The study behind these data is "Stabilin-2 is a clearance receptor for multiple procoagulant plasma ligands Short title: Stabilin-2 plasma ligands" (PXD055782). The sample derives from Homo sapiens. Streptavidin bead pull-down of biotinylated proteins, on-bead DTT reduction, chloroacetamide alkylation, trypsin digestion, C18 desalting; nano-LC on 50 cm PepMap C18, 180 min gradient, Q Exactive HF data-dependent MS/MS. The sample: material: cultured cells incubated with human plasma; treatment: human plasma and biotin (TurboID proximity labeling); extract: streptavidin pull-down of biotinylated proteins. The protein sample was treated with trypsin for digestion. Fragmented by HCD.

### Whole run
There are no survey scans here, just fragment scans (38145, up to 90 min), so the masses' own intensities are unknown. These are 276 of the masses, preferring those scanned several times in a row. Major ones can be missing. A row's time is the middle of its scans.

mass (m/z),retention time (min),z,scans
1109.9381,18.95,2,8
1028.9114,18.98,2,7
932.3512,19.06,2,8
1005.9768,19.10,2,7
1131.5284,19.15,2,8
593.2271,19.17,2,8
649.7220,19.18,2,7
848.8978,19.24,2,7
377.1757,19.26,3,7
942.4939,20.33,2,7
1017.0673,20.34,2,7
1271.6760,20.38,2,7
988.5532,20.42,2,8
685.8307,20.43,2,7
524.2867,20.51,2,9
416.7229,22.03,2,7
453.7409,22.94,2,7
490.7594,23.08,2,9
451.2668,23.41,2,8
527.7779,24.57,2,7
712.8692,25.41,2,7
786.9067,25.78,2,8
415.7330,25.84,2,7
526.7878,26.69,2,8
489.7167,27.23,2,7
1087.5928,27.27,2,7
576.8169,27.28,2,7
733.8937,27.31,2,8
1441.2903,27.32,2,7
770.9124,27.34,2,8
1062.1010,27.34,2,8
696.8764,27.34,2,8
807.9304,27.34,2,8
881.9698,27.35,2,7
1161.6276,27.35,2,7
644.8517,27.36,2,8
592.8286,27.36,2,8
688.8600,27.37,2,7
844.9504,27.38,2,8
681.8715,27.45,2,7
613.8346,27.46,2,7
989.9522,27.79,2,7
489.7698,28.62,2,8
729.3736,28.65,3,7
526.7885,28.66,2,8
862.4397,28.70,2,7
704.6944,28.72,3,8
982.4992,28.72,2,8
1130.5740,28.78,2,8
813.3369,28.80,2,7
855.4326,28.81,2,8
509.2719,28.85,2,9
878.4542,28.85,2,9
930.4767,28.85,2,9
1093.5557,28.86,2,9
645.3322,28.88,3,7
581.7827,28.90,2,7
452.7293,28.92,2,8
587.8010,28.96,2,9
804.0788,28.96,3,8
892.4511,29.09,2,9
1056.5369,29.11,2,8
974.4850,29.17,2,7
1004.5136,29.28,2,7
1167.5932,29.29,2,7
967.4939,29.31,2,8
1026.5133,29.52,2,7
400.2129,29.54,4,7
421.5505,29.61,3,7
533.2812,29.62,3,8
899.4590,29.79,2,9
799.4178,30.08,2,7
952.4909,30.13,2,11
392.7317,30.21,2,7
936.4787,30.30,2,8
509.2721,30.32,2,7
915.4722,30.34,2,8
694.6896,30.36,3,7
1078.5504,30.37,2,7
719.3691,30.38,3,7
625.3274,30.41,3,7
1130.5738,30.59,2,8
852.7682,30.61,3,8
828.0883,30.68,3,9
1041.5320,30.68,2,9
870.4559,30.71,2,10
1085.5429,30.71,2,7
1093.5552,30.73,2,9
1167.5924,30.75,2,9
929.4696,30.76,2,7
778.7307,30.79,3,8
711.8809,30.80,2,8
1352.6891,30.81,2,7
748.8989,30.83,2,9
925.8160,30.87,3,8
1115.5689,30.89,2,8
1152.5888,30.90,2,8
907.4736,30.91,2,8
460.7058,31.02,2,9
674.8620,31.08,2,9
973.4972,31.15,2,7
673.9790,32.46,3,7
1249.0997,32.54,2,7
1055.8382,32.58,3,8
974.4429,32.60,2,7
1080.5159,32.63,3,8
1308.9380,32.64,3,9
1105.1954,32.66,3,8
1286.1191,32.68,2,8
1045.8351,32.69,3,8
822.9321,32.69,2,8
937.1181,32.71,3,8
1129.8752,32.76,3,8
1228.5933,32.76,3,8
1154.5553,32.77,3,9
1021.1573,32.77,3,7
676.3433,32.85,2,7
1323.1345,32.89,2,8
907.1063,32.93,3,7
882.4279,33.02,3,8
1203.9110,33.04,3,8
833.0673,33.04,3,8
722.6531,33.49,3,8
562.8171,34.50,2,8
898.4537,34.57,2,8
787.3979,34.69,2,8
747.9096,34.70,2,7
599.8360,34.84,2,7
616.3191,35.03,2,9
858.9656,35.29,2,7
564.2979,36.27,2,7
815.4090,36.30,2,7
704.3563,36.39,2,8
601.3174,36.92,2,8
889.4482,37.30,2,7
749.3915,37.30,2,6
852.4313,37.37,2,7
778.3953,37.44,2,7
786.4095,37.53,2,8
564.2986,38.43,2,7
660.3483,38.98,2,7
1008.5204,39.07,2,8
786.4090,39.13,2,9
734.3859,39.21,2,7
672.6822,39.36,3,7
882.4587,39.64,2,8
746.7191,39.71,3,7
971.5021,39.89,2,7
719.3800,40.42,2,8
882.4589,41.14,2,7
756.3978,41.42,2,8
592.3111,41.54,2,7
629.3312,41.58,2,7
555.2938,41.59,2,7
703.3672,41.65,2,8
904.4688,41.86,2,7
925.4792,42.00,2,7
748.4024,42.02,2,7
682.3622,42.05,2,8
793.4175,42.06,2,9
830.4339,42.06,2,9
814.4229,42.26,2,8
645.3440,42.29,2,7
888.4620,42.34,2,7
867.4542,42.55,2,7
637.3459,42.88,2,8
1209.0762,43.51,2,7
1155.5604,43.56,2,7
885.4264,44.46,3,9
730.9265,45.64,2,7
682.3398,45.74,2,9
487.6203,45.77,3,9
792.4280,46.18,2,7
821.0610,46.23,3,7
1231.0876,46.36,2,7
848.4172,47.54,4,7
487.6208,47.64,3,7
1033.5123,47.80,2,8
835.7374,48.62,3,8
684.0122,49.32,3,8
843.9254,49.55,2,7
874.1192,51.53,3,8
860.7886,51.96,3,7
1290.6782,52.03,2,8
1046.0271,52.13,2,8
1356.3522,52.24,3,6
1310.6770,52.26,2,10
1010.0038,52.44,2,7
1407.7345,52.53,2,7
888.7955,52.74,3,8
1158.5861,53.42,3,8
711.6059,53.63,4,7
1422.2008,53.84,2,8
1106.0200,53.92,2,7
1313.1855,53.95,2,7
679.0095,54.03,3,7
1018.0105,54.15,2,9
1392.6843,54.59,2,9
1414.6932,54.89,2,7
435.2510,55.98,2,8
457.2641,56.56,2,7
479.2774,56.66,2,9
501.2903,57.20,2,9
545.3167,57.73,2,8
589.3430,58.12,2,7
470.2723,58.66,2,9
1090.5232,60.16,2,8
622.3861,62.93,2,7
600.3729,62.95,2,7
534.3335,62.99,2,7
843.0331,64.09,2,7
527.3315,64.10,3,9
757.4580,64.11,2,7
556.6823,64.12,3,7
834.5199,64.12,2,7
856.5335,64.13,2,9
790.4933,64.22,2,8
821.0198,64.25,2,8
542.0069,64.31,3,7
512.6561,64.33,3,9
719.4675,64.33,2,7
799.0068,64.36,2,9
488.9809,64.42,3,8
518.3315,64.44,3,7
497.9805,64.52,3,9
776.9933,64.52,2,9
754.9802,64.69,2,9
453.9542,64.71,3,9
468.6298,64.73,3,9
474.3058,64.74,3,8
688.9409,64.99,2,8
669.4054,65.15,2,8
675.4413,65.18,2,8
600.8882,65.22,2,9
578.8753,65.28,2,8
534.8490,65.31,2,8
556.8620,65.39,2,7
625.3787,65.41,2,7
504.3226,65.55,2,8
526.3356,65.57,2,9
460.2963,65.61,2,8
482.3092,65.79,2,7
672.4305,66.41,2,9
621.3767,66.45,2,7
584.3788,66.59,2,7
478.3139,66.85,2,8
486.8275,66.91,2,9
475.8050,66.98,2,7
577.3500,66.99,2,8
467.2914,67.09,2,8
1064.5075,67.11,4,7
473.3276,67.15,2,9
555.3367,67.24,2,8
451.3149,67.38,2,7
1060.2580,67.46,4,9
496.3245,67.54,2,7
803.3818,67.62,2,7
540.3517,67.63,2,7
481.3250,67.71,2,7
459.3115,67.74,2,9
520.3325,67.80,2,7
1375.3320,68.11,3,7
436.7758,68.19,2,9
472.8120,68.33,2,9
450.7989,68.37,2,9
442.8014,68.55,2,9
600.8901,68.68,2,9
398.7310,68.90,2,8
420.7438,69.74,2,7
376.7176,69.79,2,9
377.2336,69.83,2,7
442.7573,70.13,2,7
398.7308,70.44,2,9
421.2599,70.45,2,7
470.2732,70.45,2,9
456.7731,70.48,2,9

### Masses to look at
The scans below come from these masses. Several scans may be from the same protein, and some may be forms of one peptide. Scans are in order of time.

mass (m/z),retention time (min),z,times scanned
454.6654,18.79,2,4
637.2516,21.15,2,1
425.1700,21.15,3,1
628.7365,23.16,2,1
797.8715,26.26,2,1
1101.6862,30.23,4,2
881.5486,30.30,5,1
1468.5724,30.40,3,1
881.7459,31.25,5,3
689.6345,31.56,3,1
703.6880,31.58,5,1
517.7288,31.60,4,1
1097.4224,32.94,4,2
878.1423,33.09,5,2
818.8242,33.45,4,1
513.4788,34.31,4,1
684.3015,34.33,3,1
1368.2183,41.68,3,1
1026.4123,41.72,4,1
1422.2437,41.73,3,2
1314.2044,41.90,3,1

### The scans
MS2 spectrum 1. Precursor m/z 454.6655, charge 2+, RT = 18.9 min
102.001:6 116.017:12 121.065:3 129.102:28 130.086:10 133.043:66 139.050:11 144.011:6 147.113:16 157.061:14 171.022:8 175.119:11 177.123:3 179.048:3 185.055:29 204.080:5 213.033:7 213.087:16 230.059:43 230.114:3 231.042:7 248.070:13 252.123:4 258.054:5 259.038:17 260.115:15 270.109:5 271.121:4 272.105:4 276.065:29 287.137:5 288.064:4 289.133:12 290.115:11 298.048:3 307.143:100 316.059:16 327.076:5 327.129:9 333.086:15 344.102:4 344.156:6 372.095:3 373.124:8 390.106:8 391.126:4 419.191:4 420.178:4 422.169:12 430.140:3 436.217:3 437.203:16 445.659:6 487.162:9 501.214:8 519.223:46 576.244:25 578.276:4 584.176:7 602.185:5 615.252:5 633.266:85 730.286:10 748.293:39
Ranked matches:
1. C[Carbamidomethyl]DGGPDC[Carbamidomethyl]K - 99%
Assignments: 147.113 (y1); 307.143 (y2); 422.169 (y3); 519.223 (y4); 260.115 (y4++); 576.244 (y5); 633.266 (y6); 748.293 (y7); 276.065 (b2); 333.086 (b3); 390.106 (b4); 487.162 (b5); 602.185 (b6); 129.102 (y1-H2O); 130.086 (y1-NH3); 289.133 (y2-H2O); 290.115 (y2-NH3); 501.214 (y4-H2O); 615.252 (y6-H2O); 730.286 (y7-H2O); 258.054 (b2-H2O); 372.095 (b4-H2O); 584.176 (b6-H2O); 133.043 (a1); 248.070 (a2); 445.659 (parent-H2O++); 213.087 (int. PD); 270.109 (int. GPD); 327.129 (int. DGGP); 430.140 (int. GPDC[Carbamidomethyl])

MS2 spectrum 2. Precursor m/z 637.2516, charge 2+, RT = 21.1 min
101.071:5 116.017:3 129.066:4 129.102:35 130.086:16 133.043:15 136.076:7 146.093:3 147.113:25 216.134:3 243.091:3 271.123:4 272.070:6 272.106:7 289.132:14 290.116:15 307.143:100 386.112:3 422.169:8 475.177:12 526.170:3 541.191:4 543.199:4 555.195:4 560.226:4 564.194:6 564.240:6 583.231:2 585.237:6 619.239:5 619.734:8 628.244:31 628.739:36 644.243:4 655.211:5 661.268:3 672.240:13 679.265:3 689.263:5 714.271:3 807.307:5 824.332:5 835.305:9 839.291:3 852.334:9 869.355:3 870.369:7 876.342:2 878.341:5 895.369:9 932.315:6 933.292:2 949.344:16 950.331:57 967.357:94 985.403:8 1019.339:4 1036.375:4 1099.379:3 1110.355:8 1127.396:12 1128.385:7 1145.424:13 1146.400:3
Ranked matches:
1. QC[Carbamidomethyl]DREYDC[Carbamidomethyl]K - 99%
Assignments: 147.113 (y1); 307.143 (y2); 422.169 (y3); 585.237 (y4); 714.271 (y5); 870.369 (y6); 985.403 (y7); 1145.424 (y8); 560.226 (b4); 689.263 (b5); 852.334 (b6); 967.357 (b7); 1127.396 (b8); 564.194 (b8++); 129.102 (y1-H2O); 130.086 (y1-NH3); 289.132 (y2-H2O); 290.116 (y2-NH3); 272.070 (b2-NH3); 386.112 (b3-H2O); 543.199 (b4-NH3); 272.106 (b4-NH3++); 672.240 (b5-NH3); 835.305 (b6-NH3); 949.344 (b7-H2O); 950.331 (b7-NH3); 475.177 (b7-H2O++); 1110.355 (b8-NH3); 555.195 (b8-H2O++); 101.071 (a1); 661.268 (a5); 824.332 (a6); 628.244 (parent-H2O++); 628.739 (parent-NH3++); 564.240 (int. DREY); 133.043 (imm. C(cam)); 136.076 (imm. Y)

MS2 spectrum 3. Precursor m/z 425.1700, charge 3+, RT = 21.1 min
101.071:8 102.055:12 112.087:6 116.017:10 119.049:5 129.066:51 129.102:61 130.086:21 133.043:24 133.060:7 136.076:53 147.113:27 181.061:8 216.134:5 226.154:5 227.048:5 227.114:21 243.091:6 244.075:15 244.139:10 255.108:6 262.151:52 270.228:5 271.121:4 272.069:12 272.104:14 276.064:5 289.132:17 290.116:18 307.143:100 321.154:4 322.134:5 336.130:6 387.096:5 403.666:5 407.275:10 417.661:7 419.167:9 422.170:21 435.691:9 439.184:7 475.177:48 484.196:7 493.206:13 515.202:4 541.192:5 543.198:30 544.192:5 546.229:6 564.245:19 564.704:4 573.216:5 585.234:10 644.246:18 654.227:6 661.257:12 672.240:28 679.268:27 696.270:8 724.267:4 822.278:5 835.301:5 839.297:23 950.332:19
Same neutral mass as scan 2, in a different charge state and at about the same time. The peaks in common include scan 2's y1, y2, y3 and y4.
Ranked matches:
1. QC[Carbamidomethyl]DREYDC[Carbamidomethyl]K - 99%
Assignments: 147.113 (y1); 307.143 (y2); 422.170 (y3); 585.234 (y4); 435.691 (y6++); 493.206 (y7++); 573.216 (y8++); 129.102 (y1-H2O); 130.086 (y1-NH3); 289.132 (y2-H2O); 290.116 (y2-NH3); 696.270 (y5-H2O); 484.196 (y7-H2O++); 564.704 (y8-NH3++); 272.069 (b2-NH3); 387.096 (b3-NH3); 543.198 (b4-NH3); 272.104 (b4-NH3++); 672.240 (b5-NH3); 336.130 (b5-H2O++); 835.301 (b6-NH3); 417.661 (b6-H2O++); 950.332 (b7-NH3); 475.177 (b7-H2O++); 101.071 (a1); 419.167 (parent-H2O+++); 276.064 (int. C[Carbamidomethyl]D); 564.245 (int. DREY); 102.055 (imm. E); 112.087 (imm. R-NH3); 133.043 (imm. C(cam)); 136.076 (imm. Y)

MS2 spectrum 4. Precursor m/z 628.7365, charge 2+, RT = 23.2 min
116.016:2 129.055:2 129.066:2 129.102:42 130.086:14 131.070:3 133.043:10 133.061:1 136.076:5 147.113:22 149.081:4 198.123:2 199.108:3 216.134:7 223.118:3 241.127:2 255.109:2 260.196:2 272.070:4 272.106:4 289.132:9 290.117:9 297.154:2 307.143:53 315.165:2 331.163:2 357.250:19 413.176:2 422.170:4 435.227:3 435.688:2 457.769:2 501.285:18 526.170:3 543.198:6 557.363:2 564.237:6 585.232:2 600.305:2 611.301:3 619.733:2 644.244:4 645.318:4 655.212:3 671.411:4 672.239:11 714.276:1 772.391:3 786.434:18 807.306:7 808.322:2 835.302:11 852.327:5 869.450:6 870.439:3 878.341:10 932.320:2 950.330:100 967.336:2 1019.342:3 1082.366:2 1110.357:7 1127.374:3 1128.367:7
Compared with scan 3, the neutral mass is about 17.03 Da lighter. The peaks in common include that scan's y1, y2, y3, y4 and y6++.
Ranked matches:
1. [Gln->pyro-Glu]-QC[Carbamidomethyl]DREYDC[Carbamidomethyl]K - 99%
Assignments: 147.113 (y1); 307.143 (y2); 422.170 (y3); 585.232 (y4); 714.276 (y5); 435.688 (y6++); 272.070 (b2); 543.198 (b4); 672.239 (b5); 835.302 (b6); 950.330 (b7); 1110.357 (b8); 129.102 (y1-H2O); 130.086 (y1-NH3); 289.132 (y2-H2O); 290.117 (y2-NH3); 526.170 (b4-NH3); 655.212 (b5-NH3); 932.320 (b7-H2O); 644.244 (a5); 807.306 (a6); 1082.366 (a8); 619.733 (parent-H2O++); 564.237 (int. DREY); 133.043 (imm. C(cam)); 136.076 (imm. Y)

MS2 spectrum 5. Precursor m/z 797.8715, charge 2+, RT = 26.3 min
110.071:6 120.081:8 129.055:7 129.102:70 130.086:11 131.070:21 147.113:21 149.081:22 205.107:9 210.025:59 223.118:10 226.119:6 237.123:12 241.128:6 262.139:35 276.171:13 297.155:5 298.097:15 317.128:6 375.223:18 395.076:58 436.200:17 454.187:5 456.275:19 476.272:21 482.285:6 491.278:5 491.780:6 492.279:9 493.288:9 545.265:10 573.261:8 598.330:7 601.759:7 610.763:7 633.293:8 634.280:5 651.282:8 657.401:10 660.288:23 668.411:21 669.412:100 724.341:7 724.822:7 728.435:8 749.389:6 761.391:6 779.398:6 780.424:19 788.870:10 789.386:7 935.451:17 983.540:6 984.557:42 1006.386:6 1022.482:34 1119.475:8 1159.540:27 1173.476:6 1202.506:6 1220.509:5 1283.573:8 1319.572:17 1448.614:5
Ranked matches:
1. FKC[Carbamidomethyl]HSGEC[Carbamidomethyl]ITLDK - 99%
Assignments: 147.113 (y1); 262.139 (y2); 375.223 (y3); 476.272 (y4); 749.389 (y6); 935.451 (y8); 1022.482 (y9); 1159.540 (y10); 1319.572 (y11); 724.341 (y12++); 276.171 (b2); 436.200 (b3); 573.261 (b4); 660.288 (b5); 1006.386 (b8); 1119.475 (b9); 1220.509 (b10); 610.763 (b10++); 724.822 (b12++); 129.102 (y1-H2O); 130.086 (y1-NH3); 651.282 (y11-H2O++); 1202.506 (b10-H2O); 601.759 (b10-H2O++); 545.265 (a4); 788.870 (parent-H2O++); 110.071 (imm. H); 120.081 (imm. F)

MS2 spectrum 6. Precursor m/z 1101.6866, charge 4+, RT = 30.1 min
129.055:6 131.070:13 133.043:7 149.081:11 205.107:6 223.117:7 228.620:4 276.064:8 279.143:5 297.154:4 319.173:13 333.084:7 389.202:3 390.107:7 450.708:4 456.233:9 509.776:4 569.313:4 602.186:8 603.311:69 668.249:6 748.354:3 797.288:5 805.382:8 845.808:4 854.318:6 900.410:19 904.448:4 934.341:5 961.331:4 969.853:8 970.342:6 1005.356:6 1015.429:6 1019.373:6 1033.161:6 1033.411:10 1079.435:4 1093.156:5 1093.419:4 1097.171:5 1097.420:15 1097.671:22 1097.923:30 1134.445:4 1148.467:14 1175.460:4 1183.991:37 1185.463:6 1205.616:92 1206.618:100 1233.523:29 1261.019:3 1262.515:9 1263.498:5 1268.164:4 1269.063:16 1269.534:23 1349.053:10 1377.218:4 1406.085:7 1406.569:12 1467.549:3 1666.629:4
Compared with scan 1, this peptide measures about 3495.40 Da heavier. Recurring here: scan 1's b2, b3, b4 and b6.
Ranked matches:
1. C[Carbamidomethyl]DGGPDC[Carbamidomethyl]KDKSDEENC[Carbamidomethyl]AVATC[Carbamidomethyl]RPDEFQC[Carbamidomethyl]SDGNC[Carbamidomethyl]IHGSR - 99%
Assignments: 319.173 (y3); 456.233 (y4); 228.620 (y4++); 569.313 (y5); 900.410 (y8); 450.708 (y8++); 1015.429 (y9); 1262.515 (y11); 1097.923 (y18++); 1148.467 (y19++); 1183.991 (y20++); 1233.523 (y21++); 1269.063 (y22++); 1349.053 (y23++); 1406.085 (y24++); 1268.164 (y32+++); 276.064 (b2); 333.084 (b3); 390.107 (b4); 602.186 (b6); 1005.356 (b9); 668.249 (b12++); 797.288 (b14++); 854.318 (b15++); 934.341 (b16++); 969.853 (b17++); 1019.373 (b18++); 1185.463 (b21++); 1263.498 (b22++); 1175.460 (y20-NH3++); 845.808 (b15-NH3++); 961.331 (b17-NH3++); 133.043 (a1); 1097.171 (parent-H2O++++); 1097.420 (parent-NH3++++); 1097.671 (parent-NH3++++ iso1)

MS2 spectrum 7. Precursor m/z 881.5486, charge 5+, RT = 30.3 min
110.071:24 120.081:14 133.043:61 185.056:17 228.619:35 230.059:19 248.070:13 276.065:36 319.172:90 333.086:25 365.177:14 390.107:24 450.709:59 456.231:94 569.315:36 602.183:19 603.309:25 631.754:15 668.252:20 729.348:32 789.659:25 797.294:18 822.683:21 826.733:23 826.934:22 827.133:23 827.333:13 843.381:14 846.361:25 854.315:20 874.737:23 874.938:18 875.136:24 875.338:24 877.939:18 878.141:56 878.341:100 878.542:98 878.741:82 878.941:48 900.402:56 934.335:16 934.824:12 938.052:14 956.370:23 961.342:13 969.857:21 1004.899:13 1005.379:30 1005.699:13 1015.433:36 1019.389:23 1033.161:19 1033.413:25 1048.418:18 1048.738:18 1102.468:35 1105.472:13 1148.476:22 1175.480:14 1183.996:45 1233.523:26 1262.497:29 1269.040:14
The same neutral mass as scan 6, at another charge and at about the same time. Recurring here: scan 6's y8, y8++, y9, y11, y19++, y20++, y21++ and y22++.
Ranked matches:
1. C[Carbamidomethyl]DGGPDC[Carbamidomethyl]KDKSDEENC[Carbamidomethyl]AVATC[Carbamidomethyl]RPDEFQC[Carbamidomethyl]SDGNC[Carbamidomethyl]IHGSR - 99%
Assignments: 319.172 (y3); 456.231 (y4); 228.619 (y4++); 569.315 (y5); 729.348 (y6); 365.177 (y6++); 843.381 (y7); 900.402 (y8); 450.709 (y8++); 1015.433 (y9); 1102.468 (y10); 1262.497 (y11); 631.754 (y11++); 1148.476 (y19++); 1183.996 (y20++); 789.659 (y20+++); 1233.523 (y21++); 822.683 (y21+++); 1269.040 (y22++); 846.361 (y22+++); 276.065 (b2); 333.086 (b3); 390.107 (b4); 602.183 (b6); 668.252 (b12++); 797.294 (b14++); 854.315 (b15++); 934.335 (b16++); 969.857 (b17++); 1019.389 (b18++); 956.370 (b25+++); 1175.480 (y20-NH3++); 961.342 (b17-NH3++); 133.043 (a1); 248.070 (a2); 877.939 (parent-H2O^5); 878.141 (parent-NH3^5); 110.071 (imm. H); 120.081 (imm. F); 878.341 (parent-NH3^5 iso1); 878.542 (parent-NH3^5 iso2); 878.741 (parent-NH3^5 iso3)

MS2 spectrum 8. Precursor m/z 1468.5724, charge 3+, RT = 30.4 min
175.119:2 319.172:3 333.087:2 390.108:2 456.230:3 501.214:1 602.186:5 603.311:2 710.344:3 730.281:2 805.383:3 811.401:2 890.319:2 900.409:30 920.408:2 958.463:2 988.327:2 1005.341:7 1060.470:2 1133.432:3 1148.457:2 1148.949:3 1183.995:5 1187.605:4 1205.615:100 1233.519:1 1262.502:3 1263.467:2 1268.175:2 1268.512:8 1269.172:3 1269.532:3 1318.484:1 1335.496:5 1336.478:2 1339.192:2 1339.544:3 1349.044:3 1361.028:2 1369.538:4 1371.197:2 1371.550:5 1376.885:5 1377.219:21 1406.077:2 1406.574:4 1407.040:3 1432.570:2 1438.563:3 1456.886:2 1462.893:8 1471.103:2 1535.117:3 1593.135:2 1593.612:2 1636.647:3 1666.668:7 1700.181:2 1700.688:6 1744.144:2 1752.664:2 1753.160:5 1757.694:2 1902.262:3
The same neutral mass as scan 7, in a different charge state and at about the same time. Recurring here: scan 7's b6, y3, y4, y8, y11, y19++, y20++ and y21++.
Ranked matches:
1. C[Carbamidomethyl]DGGPDC[Carbamidomethyl]KDKSDEENC[Carbamidomethyl]AVATC[Carbamidomethyl]RPDEFQC[Carbamidomethyl]SDGNC[Carbamidomethyl]IHGSR - 98%
Assignments: 175.119 (y1); 319.172 (y3); 456.230 (y4); 900.409 (y8); 1262.502 (y11); 1666.668 (y14); 1148.457 (y19++); 1183.995 (y20++); 1233.519 (y21++); 1349.044 (y23++); 1406.077 (y24++); 1535.117 (y26++); 1700.181 (y29++); 1757.694 (y30++); 1376.885 (y36+++); 333.087 (b3); 390.108 (b4); 602.186 (b6); 890.319 (b8); 1005.341 (b9); 1133.432 (b10); 1335.496 (b12); 1369.538 (b24++); 1752.664 (b30++); 988.327 (b9-NH3); 1318.484 (b12-NH3); 1361.028 (b24-NH3++); 1744.144 (b30-NH3++); 1462.893 (parent-NH3+++); 501.214 (int. PDC[Carbamidomethyl]K); 1148.949 (y19++ iso1); 1377.219 (y36+++ iso1); 1406.574 (y24++ iso1); 1700.688 (y29++ iso1); 1753.160 (b30++ iso1)

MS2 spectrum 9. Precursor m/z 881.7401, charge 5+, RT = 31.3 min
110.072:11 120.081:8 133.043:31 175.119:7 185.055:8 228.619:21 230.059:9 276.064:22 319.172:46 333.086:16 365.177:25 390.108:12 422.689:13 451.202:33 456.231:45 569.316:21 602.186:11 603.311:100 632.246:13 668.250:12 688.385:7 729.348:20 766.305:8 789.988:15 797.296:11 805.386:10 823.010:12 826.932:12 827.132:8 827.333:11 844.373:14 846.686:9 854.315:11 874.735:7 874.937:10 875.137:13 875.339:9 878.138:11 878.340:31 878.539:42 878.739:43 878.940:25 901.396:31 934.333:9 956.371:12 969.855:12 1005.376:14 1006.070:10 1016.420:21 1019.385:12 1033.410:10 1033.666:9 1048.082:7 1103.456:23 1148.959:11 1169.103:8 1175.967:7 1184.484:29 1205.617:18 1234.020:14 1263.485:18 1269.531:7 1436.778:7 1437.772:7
Relative to scan 6, this peptide measures about 0.95 Da heavier. The peaks in common include that scan's b15++, b16++, b17++, b18++, y3, y4, y4++ and y5. Shifted by that mass, divided by the ion's charge: scan 6's y11 to 1263.485, y19++ to 1148.959, y20++ to 1184.484, y21++ to 1234.020, y22++ to 1269.531.
Ranked matches:
1. C[Carbamidomethyl]DGGPDC[Carbamidomethyl]KDKSDEENC[Carbamidomethyl]AVATC[Carbamidomethyl]RPDEFQC[Carbamidomethyl]SDGN[Deamidated]C[Carbamidomethyl]IHGSR - 99%
Assignments: 175.119 (y1); 319.172 (y3); 456.231 (y4); 228.619 (y4++); 569.316 (y5); 729.348 (y6); 365.177 (y6++); 844.373 (y7); 422.689 (y7++); 901.396 (y8); 451.202 (y8++); 1016.420 (y9); 1103.456 (y10); 1263.485 (y11); 632.246 (y11++); 1148.959 (y19++); 766.305 (y19+++); 1184.484 (y20++); 789.988 (y20+++); 1234.020 (y21++); 823.010 (y21+++); 1269.531 (y22++); 846.686 (y22+++); 276.064 (b2); 333.086 (b3); 390.108 (b4); 602.186 (b6); 668.250 (b12++); 797.296 (b14++); 854.315 (b15++); 934.333 (b16++); 969.855 (b17++); 1019.385 (b18++); 956.371 (b25+++); 1048.082 (b27+++); 1175.967 (y20-NH3++); 133.043 (a1); 878.138 (parent-H2O^5); 878.340 (parent-NH3^5); 110.072 (imm. H); 120.081 (imm. F); 878.539 (parent-NH3^5 iso1); 878.739 (parent-NH3^5 iso2); 878.940 (parent-NH3^5 iso3)

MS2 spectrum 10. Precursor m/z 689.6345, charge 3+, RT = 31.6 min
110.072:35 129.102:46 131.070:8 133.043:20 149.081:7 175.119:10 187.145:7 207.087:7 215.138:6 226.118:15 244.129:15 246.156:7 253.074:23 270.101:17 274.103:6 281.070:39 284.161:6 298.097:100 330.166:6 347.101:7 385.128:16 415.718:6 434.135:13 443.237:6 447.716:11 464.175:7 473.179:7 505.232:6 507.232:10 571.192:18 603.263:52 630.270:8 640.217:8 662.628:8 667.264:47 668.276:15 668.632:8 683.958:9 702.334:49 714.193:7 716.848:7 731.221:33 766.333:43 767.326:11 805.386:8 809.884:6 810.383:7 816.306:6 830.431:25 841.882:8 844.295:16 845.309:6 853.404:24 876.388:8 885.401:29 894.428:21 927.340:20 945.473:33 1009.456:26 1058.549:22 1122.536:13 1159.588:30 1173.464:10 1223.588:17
Ranked matches:
1. C[Carbamidomethyl]HSGEC[Carbamidomethyl]ITLDKVC[Carbamidomethyl]NM[Oxidation]AR - 99%
Assignments: 175.119 (y1); 246.156 (y2); 507.232 (y4); 667.264 (y5); 766.333 (y6); 894.428 (y7); 447.716 (y7++); 1009.456 (y8); 505.232 (y8++); 1122.536 (y9); 1223.588 (y10); 841.882 (y14++); 885.401 (y15++); 298.097 (b2); 385.128 (b3); 571.192 (b5); 731.221 (b6); 473.179 (b8++); 1173.464 (b10); 443.237 (y4-CH4SO); 603.263 (y5-CH4SO); 702.334 (y6-CH4SO); 830.431 (y7-CH4SO); 415.718 (y7-CH4SO++); 1159.588 (y10-CH4SO); 809.884 (y14-CH4SO++); 853.404 (y15-CH4SO++); 876.388 (y15-H2O++); 927.340 (b8-H2O); 464.175 (b8-H2O++); 133.043 (a1); 270.101 (a2); 683.958 (parent-NH3+++); 187.145 (int. IT-CO); 215.138 (int. IT); 244.129 (int. DK); 274.103 (int. SGE); 330.166 (int. TLD); 347.101 (int. GEC[Carbamidomethyl]); 434.135 (int. SGEC[Carbamidomethyl]); 110.072 (imm. H); 810.383 (y14-CH4SO++ iso1)

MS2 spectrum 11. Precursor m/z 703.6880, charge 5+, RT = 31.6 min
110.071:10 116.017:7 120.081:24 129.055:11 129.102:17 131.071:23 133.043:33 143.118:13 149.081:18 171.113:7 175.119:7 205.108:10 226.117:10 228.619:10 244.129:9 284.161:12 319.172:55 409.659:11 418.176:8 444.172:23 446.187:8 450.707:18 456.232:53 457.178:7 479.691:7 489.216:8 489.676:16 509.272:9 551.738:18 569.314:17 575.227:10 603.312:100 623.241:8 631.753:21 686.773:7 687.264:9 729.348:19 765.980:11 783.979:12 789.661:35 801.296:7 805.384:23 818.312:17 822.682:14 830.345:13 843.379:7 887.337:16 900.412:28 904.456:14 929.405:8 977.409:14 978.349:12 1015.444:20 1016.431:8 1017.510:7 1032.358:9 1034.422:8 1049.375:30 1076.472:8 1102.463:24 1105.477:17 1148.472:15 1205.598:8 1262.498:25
Compared with scan 8, this peptide measures about 889.29 Da lighter. Recurring here: scan 8's y1, y3, y4, y8 and y11.
Ranked matches:
1. DKSDEENC[Carbamidomethyl]AVATC[Carbamidomethyl]RPDEFQC[Carbamidomethyl]SDGNC[Carbamidomethyl]IHGSR - 98%
Assignments: 175.119 (y1); 319.172 (y3); 456.232 (y4); 228.619 (y4++); 569.314 (y5); 729.348 (y6); 843.379 (y7); 900.412 (y8); 450.707 (y8++); 1015.444 (y9); 1102.463 (y10); 551.738 (y10++); 1262.498 (y11); 631.753 (y11++); 765.980 (y19+++); 789.661 (y20+++); 822.682 (y21+++); 244.129 (b2); 446.187 (b4); 575.227 (b5); 818.312 (b7); 409.659 (b7++); 978.349 (b8); 489.676 (b8++); 1049.375 (b9); 623.241 (y11-NH3++); 686.773 (y12-H2O++); 687.264 (y12-NH3++); 226.117 (b2-H2O); 801.296 (b7-NH3); 1032.358 (b9-NH3); 143.118 (int. AV-CO); 171.113 (int. AV); 110.071 (imm. H); 120.081 (imm. F); 133.043 (imm. C(cam))

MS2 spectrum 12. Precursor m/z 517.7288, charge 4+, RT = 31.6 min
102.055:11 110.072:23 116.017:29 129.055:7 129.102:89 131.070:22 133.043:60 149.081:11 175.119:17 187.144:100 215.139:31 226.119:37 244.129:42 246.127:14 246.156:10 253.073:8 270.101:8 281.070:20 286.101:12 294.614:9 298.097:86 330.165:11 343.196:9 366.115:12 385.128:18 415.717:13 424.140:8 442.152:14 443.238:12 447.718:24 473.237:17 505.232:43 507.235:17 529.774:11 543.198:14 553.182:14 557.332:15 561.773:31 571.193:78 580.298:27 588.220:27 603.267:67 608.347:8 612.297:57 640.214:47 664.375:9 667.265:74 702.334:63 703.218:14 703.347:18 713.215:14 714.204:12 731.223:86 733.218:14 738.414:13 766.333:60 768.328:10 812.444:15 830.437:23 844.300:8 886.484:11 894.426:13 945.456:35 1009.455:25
Ranked matches:
1. C[Carbamidomethyl]HSGEC[Carbamidomethyl]ITLDKVC[Carbamidomethyl]NM[Oxidation]AR via the M+1 peak - 99%
Assignments: 175.119 (y1); 246.156 (y2); 507.235 (y4); 667.265 (y5); 766.333 (y6); 894.426 (y7); 447.718 (y7++); 1009.455 (y8); 505.232 (y8++); 561.773 (y9++); 612.297 (y10++); 298.097 (b2); 385.128 (b3); 442.152 (b4); 571.193 (b5); 286.101 (b5++); 731.223 (b6); 366.115 (b6++); 844.300 (b7); 443.238 (y4-CH4SO); 603.267 (y5-CH4SO); 702.334 (y6-CH4SO); 415.717 (y7-CH4SO++); 945.456 (y8-CH4SO); 529.774 (y9-CH4SO++); 580.298 (y10-CH4SO++); 424.140 (b4-H2O); 553.182 (b5-H2O); 713.215 (b6-H2O); 133.043 (a1); 270.101 (a2); 543.198 (a5); 187.144 (int. IT-CO); 215.139 (int. IT); 244.129 (int. DK); 330.165 (int. TLD); 343.196 (int. DKV); 102.055 (imm. E); 110.072 (imm. H)

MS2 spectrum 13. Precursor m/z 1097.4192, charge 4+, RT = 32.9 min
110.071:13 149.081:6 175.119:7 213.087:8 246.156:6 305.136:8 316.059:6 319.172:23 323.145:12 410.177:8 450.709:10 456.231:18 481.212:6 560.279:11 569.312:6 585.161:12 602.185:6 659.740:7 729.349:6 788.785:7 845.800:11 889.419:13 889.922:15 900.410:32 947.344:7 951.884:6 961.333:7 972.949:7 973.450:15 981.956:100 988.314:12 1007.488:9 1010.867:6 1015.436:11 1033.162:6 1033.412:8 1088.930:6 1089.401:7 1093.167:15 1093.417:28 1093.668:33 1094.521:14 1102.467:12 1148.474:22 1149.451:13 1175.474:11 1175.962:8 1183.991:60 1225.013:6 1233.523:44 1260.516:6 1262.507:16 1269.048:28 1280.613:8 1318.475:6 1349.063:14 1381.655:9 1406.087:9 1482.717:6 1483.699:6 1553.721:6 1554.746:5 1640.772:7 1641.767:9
Ranked matches:
1. C[Pyro-carbamidomethyl]DGGPDC[Carbamidomethyl]KDKSDEENC[Carbamidomethyl]AVATC[Carbamidomethyl]RPDEFQC[Carbamidomethyl]SDGNC[Carbamidomethyl]IHGSR - 35%
2. another sequence or form - 65%
Assignments: 175.119 (y1); 319.172 (y3); 456.231 (y4); 569.312 (y5); 729.349 (y6); 900.410 (y8); 450.709 (y8++); 1015.436 (y9); 1102.467 (y10); 1262.507 (y11); 1148.474 (y19++); 1183.991 (y20++); 1233.523 (y21++); 1269.048 (y22++); 1349.063 (y23++); 1406.087 (y24++); 316.059 (b3); 585.161 (b6); 988.314 (b9); 1318.475 (b12); 659.740 (b12++); 788.785 (b14++); 845.800 (b15++); 961.333 (b17++); 1010.867 (b18++); 1088.930 (y18-H2O++); 1175.474 (y20-NH3++); 1225.013 (y21-NH3++); 1260.516 (y22-NH3++); 1093.167 (parent-NH3++++); 213.087 (int. PD); 110.071 (imm. H); 1093.417 (parent-NH3++++ iso1); 1093.668 (parent-NH3++++ iso2)

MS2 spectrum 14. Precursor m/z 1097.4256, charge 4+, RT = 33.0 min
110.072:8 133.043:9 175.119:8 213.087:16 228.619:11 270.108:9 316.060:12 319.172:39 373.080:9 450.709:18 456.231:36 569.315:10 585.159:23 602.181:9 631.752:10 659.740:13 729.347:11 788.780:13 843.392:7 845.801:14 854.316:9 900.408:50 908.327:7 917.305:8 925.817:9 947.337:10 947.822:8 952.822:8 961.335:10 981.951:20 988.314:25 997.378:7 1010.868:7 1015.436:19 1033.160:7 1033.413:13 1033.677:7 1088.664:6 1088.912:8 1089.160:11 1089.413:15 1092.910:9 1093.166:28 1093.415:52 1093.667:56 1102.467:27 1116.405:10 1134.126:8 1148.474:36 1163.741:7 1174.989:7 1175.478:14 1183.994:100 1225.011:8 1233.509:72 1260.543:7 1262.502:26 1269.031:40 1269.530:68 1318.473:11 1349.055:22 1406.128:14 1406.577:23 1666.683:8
Compared with scan 8, this peptide measures about 17.02 Da lighter. The peaks in common include that scan's y4, y8, y11, y14, y19++, y20++, y21++ and y23++. Shifted by that mass: that scan's b3 to 316.060, b4 to 373.080, b6 to 585.159, b9 to 988.314, b10 to 1116.405.
Ranked matches:
1. C[Pyro-carbamidomethyl]DGGPDC[Carbamidomethyl]KDKSDEENC[Carbamidomethyl]AVATC[Carbamidomethyl]RPDEFQC[Carbamidomethyl]SDGNC[Carbamidomethyl]IHGSR - 70%
2. another sequence or form - 30%
Assignments: 175.119 (y1); 319.172 (y3); 456.231 (y4); 228.619 (y4++); 569.315 (y5); 729.347 (y6); 843.392 (y7); 900.408 (y8); 450.709 (y8++); 1015.436 (y9); 1102.467 (y10); 1262.502 (y11); 631.752 (y11++); 1666.683 (y14); 1148.474 (y19++); 1183.994 (y20++); 1233.509 (y21++); 1269.031 (y22++); 1349.055 (y23++); 316.060 (b3); 373.080 (b4); 585.159 (b6); 988.314 (b9); 1116.405 (b10); 1318.473 (b12); 659.740 (b12++); 788.780 (b14++); 845.801 (b15++); 925.817 (b16++); 961.335 (b17++); 1010.868 (b18++); 1174.989 (y20-H2O++); 1175.478 (y20-NH3++); 1225.011 (y21-NH3++); 1260.543 (y22-NH3++); 917.305 (b16-NH3++); 952.822 (b17-NH3++); 1093.166 (parent-NH3++++); 213.087 (int. PD); 270.108 (int. GPD); 110.072 (imm. H); 133.043 (imm. C(cam)); 1093.415 (parent-NH3++++ iso1); 1093.667 (parent-NH3++++ iso2); 1269.530 (y22++ iso1)

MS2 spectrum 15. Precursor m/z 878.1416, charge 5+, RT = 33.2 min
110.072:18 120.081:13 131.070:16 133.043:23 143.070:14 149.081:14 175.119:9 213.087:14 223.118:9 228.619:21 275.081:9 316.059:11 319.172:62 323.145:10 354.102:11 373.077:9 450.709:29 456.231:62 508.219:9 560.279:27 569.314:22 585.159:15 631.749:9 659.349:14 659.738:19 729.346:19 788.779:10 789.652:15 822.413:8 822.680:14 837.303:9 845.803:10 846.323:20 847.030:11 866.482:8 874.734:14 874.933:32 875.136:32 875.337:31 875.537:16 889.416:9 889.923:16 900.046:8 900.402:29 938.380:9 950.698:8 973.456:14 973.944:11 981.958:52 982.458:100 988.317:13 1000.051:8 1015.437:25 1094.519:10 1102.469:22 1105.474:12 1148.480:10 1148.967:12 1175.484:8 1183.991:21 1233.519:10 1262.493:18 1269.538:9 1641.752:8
Relative to scan 8, this peptide measures about 17.02 Da lighter. Recurring here: that scan's y1, y3, y4, y8, y11, y19++, y20++ and y21++. Moved by the same mass: scan 8's b3 to 316.059, b4 to 373.077, b6 to 585.159, b9 to 988.317.
Ranked matches:
1. C[Pyro-carbamidomethyl]DGGPDC[Carbamidomethyl]KDKSDEENC[Carbamidomethyl]AVATC[Carbamidomethyl]RPDEFQC[Carbamidomethyl]SDGNC[Carbamidomethyl]IHGSR - 70%
2. another sequence or form - 30%
Assignments: 175.119 (y1); 319.172 (y3); 456.231 (y4); 228.619 (y4++); 569.314 (y5); 729.346 (y6); 900.402 (y8); 450.709 (y8++); 1015.437 (y9); 508.219 (y9++); 1102.469 (y10); 1262.493 (y11); 631.749 (y11++); 1148.480 (y19++); 1183.991 (y20++); 789.652 (y20+++); 1233.519 (y21++); 822.680 (y21+++); 316.059 (b3); 373.077 (b4); 585.159 (b6); 988.317 (b9); 659.738 (b12++); 788.779 (b14++); 845.803 (b15++); 950.698 (b25+++); 1175.484 (y20-NH3++); 874.734 (parent-NH3^5); 213.087 (int. PD); 275.081 (int. NC[Carbamidomethyl]); 110.072 (imm. H); 120.081 (imm. F); 133.043 (imm. C(cam)); 874.933 (parent-NH3^5 iso1); 875.136 (parent-NH3^5 iso2); 875.337 (parent-NH3^5 iso3)

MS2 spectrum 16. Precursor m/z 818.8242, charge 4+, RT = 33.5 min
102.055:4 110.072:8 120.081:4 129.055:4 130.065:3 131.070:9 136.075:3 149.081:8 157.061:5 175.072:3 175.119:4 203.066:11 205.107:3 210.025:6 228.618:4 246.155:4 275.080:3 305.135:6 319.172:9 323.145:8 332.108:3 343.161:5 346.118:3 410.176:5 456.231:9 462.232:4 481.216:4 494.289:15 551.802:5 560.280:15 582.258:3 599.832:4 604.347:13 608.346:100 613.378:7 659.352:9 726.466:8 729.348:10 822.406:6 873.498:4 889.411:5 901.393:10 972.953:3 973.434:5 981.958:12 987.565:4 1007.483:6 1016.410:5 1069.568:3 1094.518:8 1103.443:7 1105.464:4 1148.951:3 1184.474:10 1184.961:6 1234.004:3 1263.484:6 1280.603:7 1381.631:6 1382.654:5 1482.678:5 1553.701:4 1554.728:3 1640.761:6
Compared with scan 9, this peptide measures about 1132.40 Da lighter. Shared peaks include that scan's y6, y8, y9, y10, y11, y19++, y20++ and y21++.
Ranked matches:
1. SDEENC[Carbamidomethyl]AVATC[Carbamidomethyl]RPDEFQC[Carbamidomethyl]SDGN[Deamidated]C[Carbamidomethyl]IHGSR - 90%
Assignments: 175.119 (y1); 319.172 (y3); 456.231 (y4); 228.618 (y4++); 729.348 (y6); 901.393 (y8); 1016.410 (y9); 1103.443 (y10); 1263.484 (y11); 1148.951 (y19++); 1184.474 (y20++); 1234.004 (y21++); 203.066 (b2); 332.108 (b3); 175.072 (a2); 346.118 (int. NC[Carbamidomethyl]A); 102.055 (imm. E); 110.072 (imm. H); 120.081 (imm. F)

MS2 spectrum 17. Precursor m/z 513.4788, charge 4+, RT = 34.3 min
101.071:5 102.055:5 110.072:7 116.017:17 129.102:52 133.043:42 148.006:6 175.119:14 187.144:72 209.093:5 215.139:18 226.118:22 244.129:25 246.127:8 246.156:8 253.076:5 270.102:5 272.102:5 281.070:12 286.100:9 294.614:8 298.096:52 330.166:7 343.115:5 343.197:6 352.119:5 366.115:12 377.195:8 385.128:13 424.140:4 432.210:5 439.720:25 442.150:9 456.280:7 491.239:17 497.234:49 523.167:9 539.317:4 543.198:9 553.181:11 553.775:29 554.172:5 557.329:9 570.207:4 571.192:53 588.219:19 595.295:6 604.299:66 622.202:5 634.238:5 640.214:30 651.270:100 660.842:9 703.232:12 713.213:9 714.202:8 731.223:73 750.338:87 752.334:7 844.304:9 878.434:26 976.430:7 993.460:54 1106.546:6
Relative to scan 10, the neutral mass is about 16.00 Da lighter. Recurring here: that scan's b2, b3, b5, b6, y1 and y2. Shifted by that mass, divided by the ion's charge: scan 10's y4 to 491.239, y5 to 651.270, y6 to 750.338, y7 to 878.434, y7++ to 439.720.
Ranked matches:
1. C[Carbamidomethyl]HSGEC[Carbamidomethyl]ITLDKVC[Carbamidomethyl]NMAR - 99%
Assignments: 175.119 (y1); 246.156 (y2); 377.195 (y3); 491.239 (y4); 651.270 (y5); 750.338 (y6); 878.434 (y7); 439.720 (y7++); 993.460 (y8); 497.234 (y8++); 1106.546 (y9); 553.775 (y9++); 604.299 (y10++); 660.842 (y11++); 298.096 (b2); 385.128 (b3); 442.150 (b4); 571.192 (b5); 286.100 (b5++); 731.223 (b6); 366.115 (b6++); 844.304 (b7); 634.238 (y5-NH3); 976.430 (y8-NH3); 595.295 (y10-H2O++); 424.140 (b4-H2O); 553.181 (b5-H2O); 713.213 (b6-H2O); 133.043 (a1); 270.102 (a2); 543.198 (a5); 703.232 (a6); 187.144 (int. IT-CO); 215.139 (int. IT); 244.129 (int. DK); 330.166 (int. TLD); 343.197 (int. DKV); 456.280 (int. LDKV); 102.055 (imm. E); 110.072 (imm. H)

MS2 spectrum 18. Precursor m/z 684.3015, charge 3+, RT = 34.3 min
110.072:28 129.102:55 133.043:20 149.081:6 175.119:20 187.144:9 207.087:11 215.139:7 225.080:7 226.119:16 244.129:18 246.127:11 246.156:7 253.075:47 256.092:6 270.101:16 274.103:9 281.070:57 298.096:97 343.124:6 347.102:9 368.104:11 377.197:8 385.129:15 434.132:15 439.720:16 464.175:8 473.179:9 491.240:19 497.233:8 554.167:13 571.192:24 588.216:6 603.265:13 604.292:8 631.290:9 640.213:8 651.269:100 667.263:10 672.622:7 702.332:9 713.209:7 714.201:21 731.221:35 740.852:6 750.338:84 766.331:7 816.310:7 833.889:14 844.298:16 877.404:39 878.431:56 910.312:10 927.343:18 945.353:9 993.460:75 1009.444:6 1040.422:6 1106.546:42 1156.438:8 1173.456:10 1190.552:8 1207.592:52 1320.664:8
Same neutral mass as scan 17, at another charge and at about the same time. Recurring here: that scan's y5, y6, y7, y7++, y8, y8++, y9 and y10++.
Ranked matches:
1. C[Carbamidomethyl]HSGEC[Carbamidomethyl]ITLDKVC[Carbamidomethyl]NMAR - 99%
Assignments: 175.119 (y1); 246.156 (y2); 377.197 (y3); 491.240 (y4); 246.127 (y4++); 651.269 (y5); 750.338 (y6); 878.431 (y7); 439.720 (y7++); 993.460 (y8); 497.233 (y8++); 1106.546 (y9); 1207.592 (y10); 604.292 (y10++); 1320.664 (y11); 740.852 (y12++); 833.889 (y14++); 877.404 (y15++); 298.096 (b2); 385.129 (b3); 571.192 (b5); 731.221 (b6); 844.298 (b7); 945.353 (b8); 473.179 (b8++); 1173.456 (b10); 1190.552 (y10-NH3); 713.209 (b6-H2O); 927.343 (b8-H2O); 464.175 (b8-H2O++); 1040.422 (b9-H2O); 133.043 (a1); 270.101 (a2); 816.310 (a7); 187.144 (int. IT-CO); 215.139 (int. IT); 244.129 (int. DK); 256.092 (int. SGE-H2O); 274.103 (int. SGE); 347.102 (int. GEC[Carbamidomethyl]); 434.132 (int. SGEC[Carbamidomethyl]); 110.072 (imm. H)

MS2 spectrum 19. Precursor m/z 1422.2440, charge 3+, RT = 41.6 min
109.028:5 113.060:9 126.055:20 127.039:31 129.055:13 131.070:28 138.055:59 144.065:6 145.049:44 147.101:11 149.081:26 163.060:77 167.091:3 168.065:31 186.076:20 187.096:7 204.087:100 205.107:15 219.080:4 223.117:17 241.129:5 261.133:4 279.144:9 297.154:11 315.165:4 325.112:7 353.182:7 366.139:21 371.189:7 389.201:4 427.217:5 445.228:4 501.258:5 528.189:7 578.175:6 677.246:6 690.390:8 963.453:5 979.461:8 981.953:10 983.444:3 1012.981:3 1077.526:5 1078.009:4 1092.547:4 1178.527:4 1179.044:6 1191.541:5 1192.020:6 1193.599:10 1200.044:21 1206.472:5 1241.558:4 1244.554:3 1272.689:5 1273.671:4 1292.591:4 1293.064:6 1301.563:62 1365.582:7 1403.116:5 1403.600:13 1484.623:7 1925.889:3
Ranked matches:
1. DMSDEVGC[Carbamidomethyl]VN[Glycan:HexNAc2Hex9]VTLC[Carbamidomethyl]EGPNKFK via the M+1 peak - 90%
Assignments: 690.390 (y6); 979.461 (y8); 1092.547 (y9); 1193.599 (y10); 578.175 (b5); 677.246 (b6); 1206.472 (b11); 219.080 (a2); 138.055 (ox HexNAc fragment); 144.065 (ox HexNAc fragment); 168.065 (ox HexNAc-2H2O); 186.076 (ox HexNAc-H2O); 204.087 (ox HexNAc); 366.139 (ox HexHexNAc); 528.189 (ox Hex2HexNAc); 1200.044 (Y0++); 1301.563 (Y1++); 1403.116 (Y2++); 297.154 (int. NVT-H2O); 315.165 (int. NVT)

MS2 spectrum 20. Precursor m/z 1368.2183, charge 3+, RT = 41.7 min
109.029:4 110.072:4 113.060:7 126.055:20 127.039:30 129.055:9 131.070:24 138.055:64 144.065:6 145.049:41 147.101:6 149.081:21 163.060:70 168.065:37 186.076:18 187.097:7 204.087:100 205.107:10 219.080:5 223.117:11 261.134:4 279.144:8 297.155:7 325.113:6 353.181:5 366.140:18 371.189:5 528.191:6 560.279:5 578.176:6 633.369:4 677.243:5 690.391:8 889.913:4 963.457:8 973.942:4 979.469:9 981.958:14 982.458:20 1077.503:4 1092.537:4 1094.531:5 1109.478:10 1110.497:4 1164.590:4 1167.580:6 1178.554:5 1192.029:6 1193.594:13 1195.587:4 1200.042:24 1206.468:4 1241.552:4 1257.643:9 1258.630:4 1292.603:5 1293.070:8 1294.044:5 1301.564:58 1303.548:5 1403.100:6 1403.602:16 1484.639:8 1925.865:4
Ranked matches:
1. DMSDEVGC[Carbamidomethyl]VN[Glycan:HexNAc2Hex8]VTLC[Carbamidomethyl]EGPNKFK via the M+1 peak - 90%
Assignments: 633.369 (y5); 690.391 (y6); 979.469 (y8); 1092.537 (y9); 1193.594 (y10); 578.176 (b5); 677.243 (b6); 1206.468 (b11); 219.080 (a2); 138.055 (ox HexNAc fragment); 144.065 (ox HexNAc fragment); 168.065 (ox HexNAc-2H2O); 186.076 (ox HexNAc-H2O); 204.087 (ox HexNAc); 366.140 (ox HexHexNAc); 528.191 (ox Hex2HexNAc); 1200.042 (Y0++); 1301.564 (Y1++); 1403.100 (Y2++); 1403.602 (Y2++ iso1)

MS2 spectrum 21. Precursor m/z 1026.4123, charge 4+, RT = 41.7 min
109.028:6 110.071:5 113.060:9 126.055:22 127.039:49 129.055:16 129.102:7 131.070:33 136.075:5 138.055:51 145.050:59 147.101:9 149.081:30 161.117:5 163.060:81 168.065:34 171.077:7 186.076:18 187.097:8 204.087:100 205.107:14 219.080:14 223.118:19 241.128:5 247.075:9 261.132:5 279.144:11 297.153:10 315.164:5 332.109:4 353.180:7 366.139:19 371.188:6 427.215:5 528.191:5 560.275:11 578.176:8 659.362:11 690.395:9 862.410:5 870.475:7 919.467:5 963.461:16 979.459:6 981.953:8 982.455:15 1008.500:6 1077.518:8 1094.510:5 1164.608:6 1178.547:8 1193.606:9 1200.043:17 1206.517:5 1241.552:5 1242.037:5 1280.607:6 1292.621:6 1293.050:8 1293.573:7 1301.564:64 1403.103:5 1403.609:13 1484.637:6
Ranked matches:
1. DMSDEVGC[Carbamidomethyl]VN[Glycan:HexNAc2Hex8]VTLC[Carbamidomethyl]EGPNKFK via the M+1 peak - 90%
Assignments: 690.395 (y6); 979.459 (y8); 1193.606 (y10); 247.075 (b2); 578.176 (b5); 129.102 (y1-H2O); 219.080 (a2); 138.055 (ox HexNAc fragment); 168.065 (ox HexNAc-2H2O); 186.076 (ox HexNAc-H2O); 204.087 (ox HexNAc); 366.139 (ox HexHexNAc); 528.191 (ox Hex2HexNAc); 1200.043 (Y0++); 1301.564 (Y1++); 1403.103 (Y2++); 297.153 (int. NVT-H2O); 315.164 (int. NVT); 332.109 (int. SDE); 1403.609 (Y2++ iso1)

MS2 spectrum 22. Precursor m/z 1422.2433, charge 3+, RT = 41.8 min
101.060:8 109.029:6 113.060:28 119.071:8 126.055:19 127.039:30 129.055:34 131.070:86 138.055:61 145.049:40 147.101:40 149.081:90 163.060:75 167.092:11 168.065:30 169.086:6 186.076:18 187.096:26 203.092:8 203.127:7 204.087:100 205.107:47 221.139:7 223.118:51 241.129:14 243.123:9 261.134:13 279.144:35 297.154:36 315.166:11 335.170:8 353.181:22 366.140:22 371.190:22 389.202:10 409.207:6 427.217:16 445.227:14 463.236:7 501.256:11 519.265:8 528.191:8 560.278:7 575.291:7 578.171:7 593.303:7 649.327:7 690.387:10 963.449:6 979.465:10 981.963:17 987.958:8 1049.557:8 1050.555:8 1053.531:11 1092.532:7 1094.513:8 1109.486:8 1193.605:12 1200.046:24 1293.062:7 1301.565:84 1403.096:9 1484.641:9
Ranked matches:
1. DMSDEVGC[Carbamidomethyl]VN[Glycan:HexNAc2Hex9]VTLC[Carbamidomethyl]EGPNKFK via the M+1 peak - 90%
Assignments: 690.387 (y6); 979.465 (y8); 1092.532 (y9); 1193.605 (y10); 578.171 (b5); 203.127 (y3-NH3++); 138.055 (ox HexNAc fragment); 168.065 (ox HexNAc-2H2O); 186.076 (ox HexNAc-H2O); 204.087 (ox HexNAc); 366.140 (ox HexHexNAc); 528.191 (ox Hex2HexNAc); 1200.046 (Y0++); 1301.565 (Y1++); 1403.096 (Y2++); 297.154 (int. NVT-H2O); 315.166 (int. NVT)

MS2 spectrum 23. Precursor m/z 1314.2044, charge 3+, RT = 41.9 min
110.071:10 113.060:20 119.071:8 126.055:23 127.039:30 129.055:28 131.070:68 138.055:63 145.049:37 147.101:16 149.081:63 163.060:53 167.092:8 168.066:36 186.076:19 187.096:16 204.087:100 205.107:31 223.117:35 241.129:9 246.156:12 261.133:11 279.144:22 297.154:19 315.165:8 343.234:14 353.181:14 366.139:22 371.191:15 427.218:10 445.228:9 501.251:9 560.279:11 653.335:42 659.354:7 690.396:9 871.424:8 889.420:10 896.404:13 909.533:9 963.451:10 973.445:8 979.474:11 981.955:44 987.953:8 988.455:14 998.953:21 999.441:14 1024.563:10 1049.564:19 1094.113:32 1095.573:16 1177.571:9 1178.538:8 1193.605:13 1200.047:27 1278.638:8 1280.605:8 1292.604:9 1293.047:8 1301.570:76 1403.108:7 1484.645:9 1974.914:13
Ranked matches: not identified

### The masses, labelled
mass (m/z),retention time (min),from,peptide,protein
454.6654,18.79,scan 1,C[Carbamidomethyl]DGGPDC[Carbamidomethyl]K,LDLR
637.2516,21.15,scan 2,QC[Carbamidomethyl]DREYDC[Carbamidomethyl]K,LDLR
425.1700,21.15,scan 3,QC[Carbamidomethyl]DREYDC[Carbamidomethyl]K,LDLR
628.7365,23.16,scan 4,[Gln->pyro-Glu]-QC[Carbamidomethyl]DREYDC[Carbamidomethyl]K,LDLR
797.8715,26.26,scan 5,FKC[Carbamidomethyl]HSGEC[Carbamidomethyl]ITLDK,LDLR
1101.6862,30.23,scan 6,C[Carbamidomethyl]DGGPDC[Carbamidomethyl]KDKSDEENC[Carbamidomethyl]AVATC[Carbamidomethyl]RPDEFQC[Carbamidomethyl]SDGNC[Carbamidomethyl]IHGSR,LDLR
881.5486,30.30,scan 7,C[Carbamidomethyl]DGGPDC[Carbamidomethyl]KDKSDEENC[Carbamidomethyl]AVATC[Carbamidomethyl]RPDEFQC[Carbamidomethyl]SDGNC[Carbamidomethyl]IHGSR,LDLR
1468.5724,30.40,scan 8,C[Carbamidomethyl]DGGPDC[Carbamidomethyl]KDKSDEENC[Carbamidomethyl]AVATC[Carbamidomethyl]RPDEFQC[Carbamidomethyl]SDGNC[Carbamidomethyl]IHGSR,LDLR
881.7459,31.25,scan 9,C[Carbamidomethyl]DGGPDC[Carbamidomethyl]KDKSDEENC[Carbamidomethyl]AVATC[Carbamidomethyl]RPDEFQC[Carbamidomethyl]SDGN[Deamidated]C[Carbamidomethyl]IHGSR,LDLR
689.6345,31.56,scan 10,C[Carbamidomethyl]HSGEC[Carbamidomethyl]ITLDKVC[Carbamidomethyl]NM[Oxidation]AR,LDLR
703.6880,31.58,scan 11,DKSDEENC[Carbamidomethyl]AVATC[Carbamidomethyl]RPDEFQC[Carbamidomethyl]SDGNC[Carbamidomethyl]IHGSR,LDLR
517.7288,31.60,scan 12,C[Carbamidomethyl]HSGEC[Carbamidomethyl]ITLDKVC[Carbamidomethyl]NM[Oxidation]AR via the M+1 peak,LDLR
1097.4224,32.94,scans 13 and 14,C[Pyro-carbamidomethyl]DGGPDC[Carbamidomethyl]KDKSDEENC[Carbamidomethyl]AVATC[Carbamidomethyl]RPDEFQC[Carbamidomethyl]SDGNC[Carbamidomethyl]IHGSR (uncertain),"LDLR, if the peptide is right"
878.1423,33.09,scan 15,C[Pyro-carbamidomethyl]DGGPDC[Carbamidomethyl]KDKSDEENC[Carbamidomethyl]AVATC[Carbamidomethyl]RPDEFQC[Carbamidomethyl]SDGNC[Carbamidomethyl]IHGSR (uncertain),"LDLR, if the peptide is right"
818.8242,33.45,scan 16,SDEENC[Carbamidomethyl]AVATC[Carbamidomethyl]RPDEFQC[Carbamidomethyl]SDGN[Deamidated]C[Carbamidomethyl]IHGSR,LDLR
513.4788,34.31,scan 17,C[Carbamidomethyl]HSGEC[Carbamidomethyl]ITLDKVC[Carbamidomethyl]NMAR,LDLR
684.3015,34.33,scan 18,C[Carbamidomethyl]HSGEC[Carbamidomethyl]ITLDKVC[Carbamidomethyl]NMAR,LDLR
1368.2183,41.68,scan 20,DMSDEVGC[Carbamidomethyl]VN[Glycan:HexNAc2Hex8]VTLC[Carbamidomethyl]EGPNKFK via the M+1 peak,LDLR
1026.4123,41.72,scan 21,DMSDEVGC[Carbamidomethyl]VN[Glycan:HexNAc2Hex8]VTLC[Carbamidomethyl]EGPNKFK via the M+1 peak,LDLR
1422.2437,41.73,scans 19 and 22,DMSDEVGC[Carbamidomethyl]VN[Glycan:HexNAc2Hex9]VTLC[Carbamidomethyl]EGPNKFK via the M+1 peak,LDLR
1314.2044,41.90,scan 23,unknown,-

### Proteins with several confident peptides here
- Scans 1, 2, 3, 4, 5, 6, 7, 8, 9, 10, 11, 12, 16, 17, 18, 19, 20, 21 and 22: 8 peptides of Low-density lipoprotein receptor (LDLR, P01130). These scans cover residues 216-300 of its 860 residues. Scans 13, 14 and 15 may belong here too.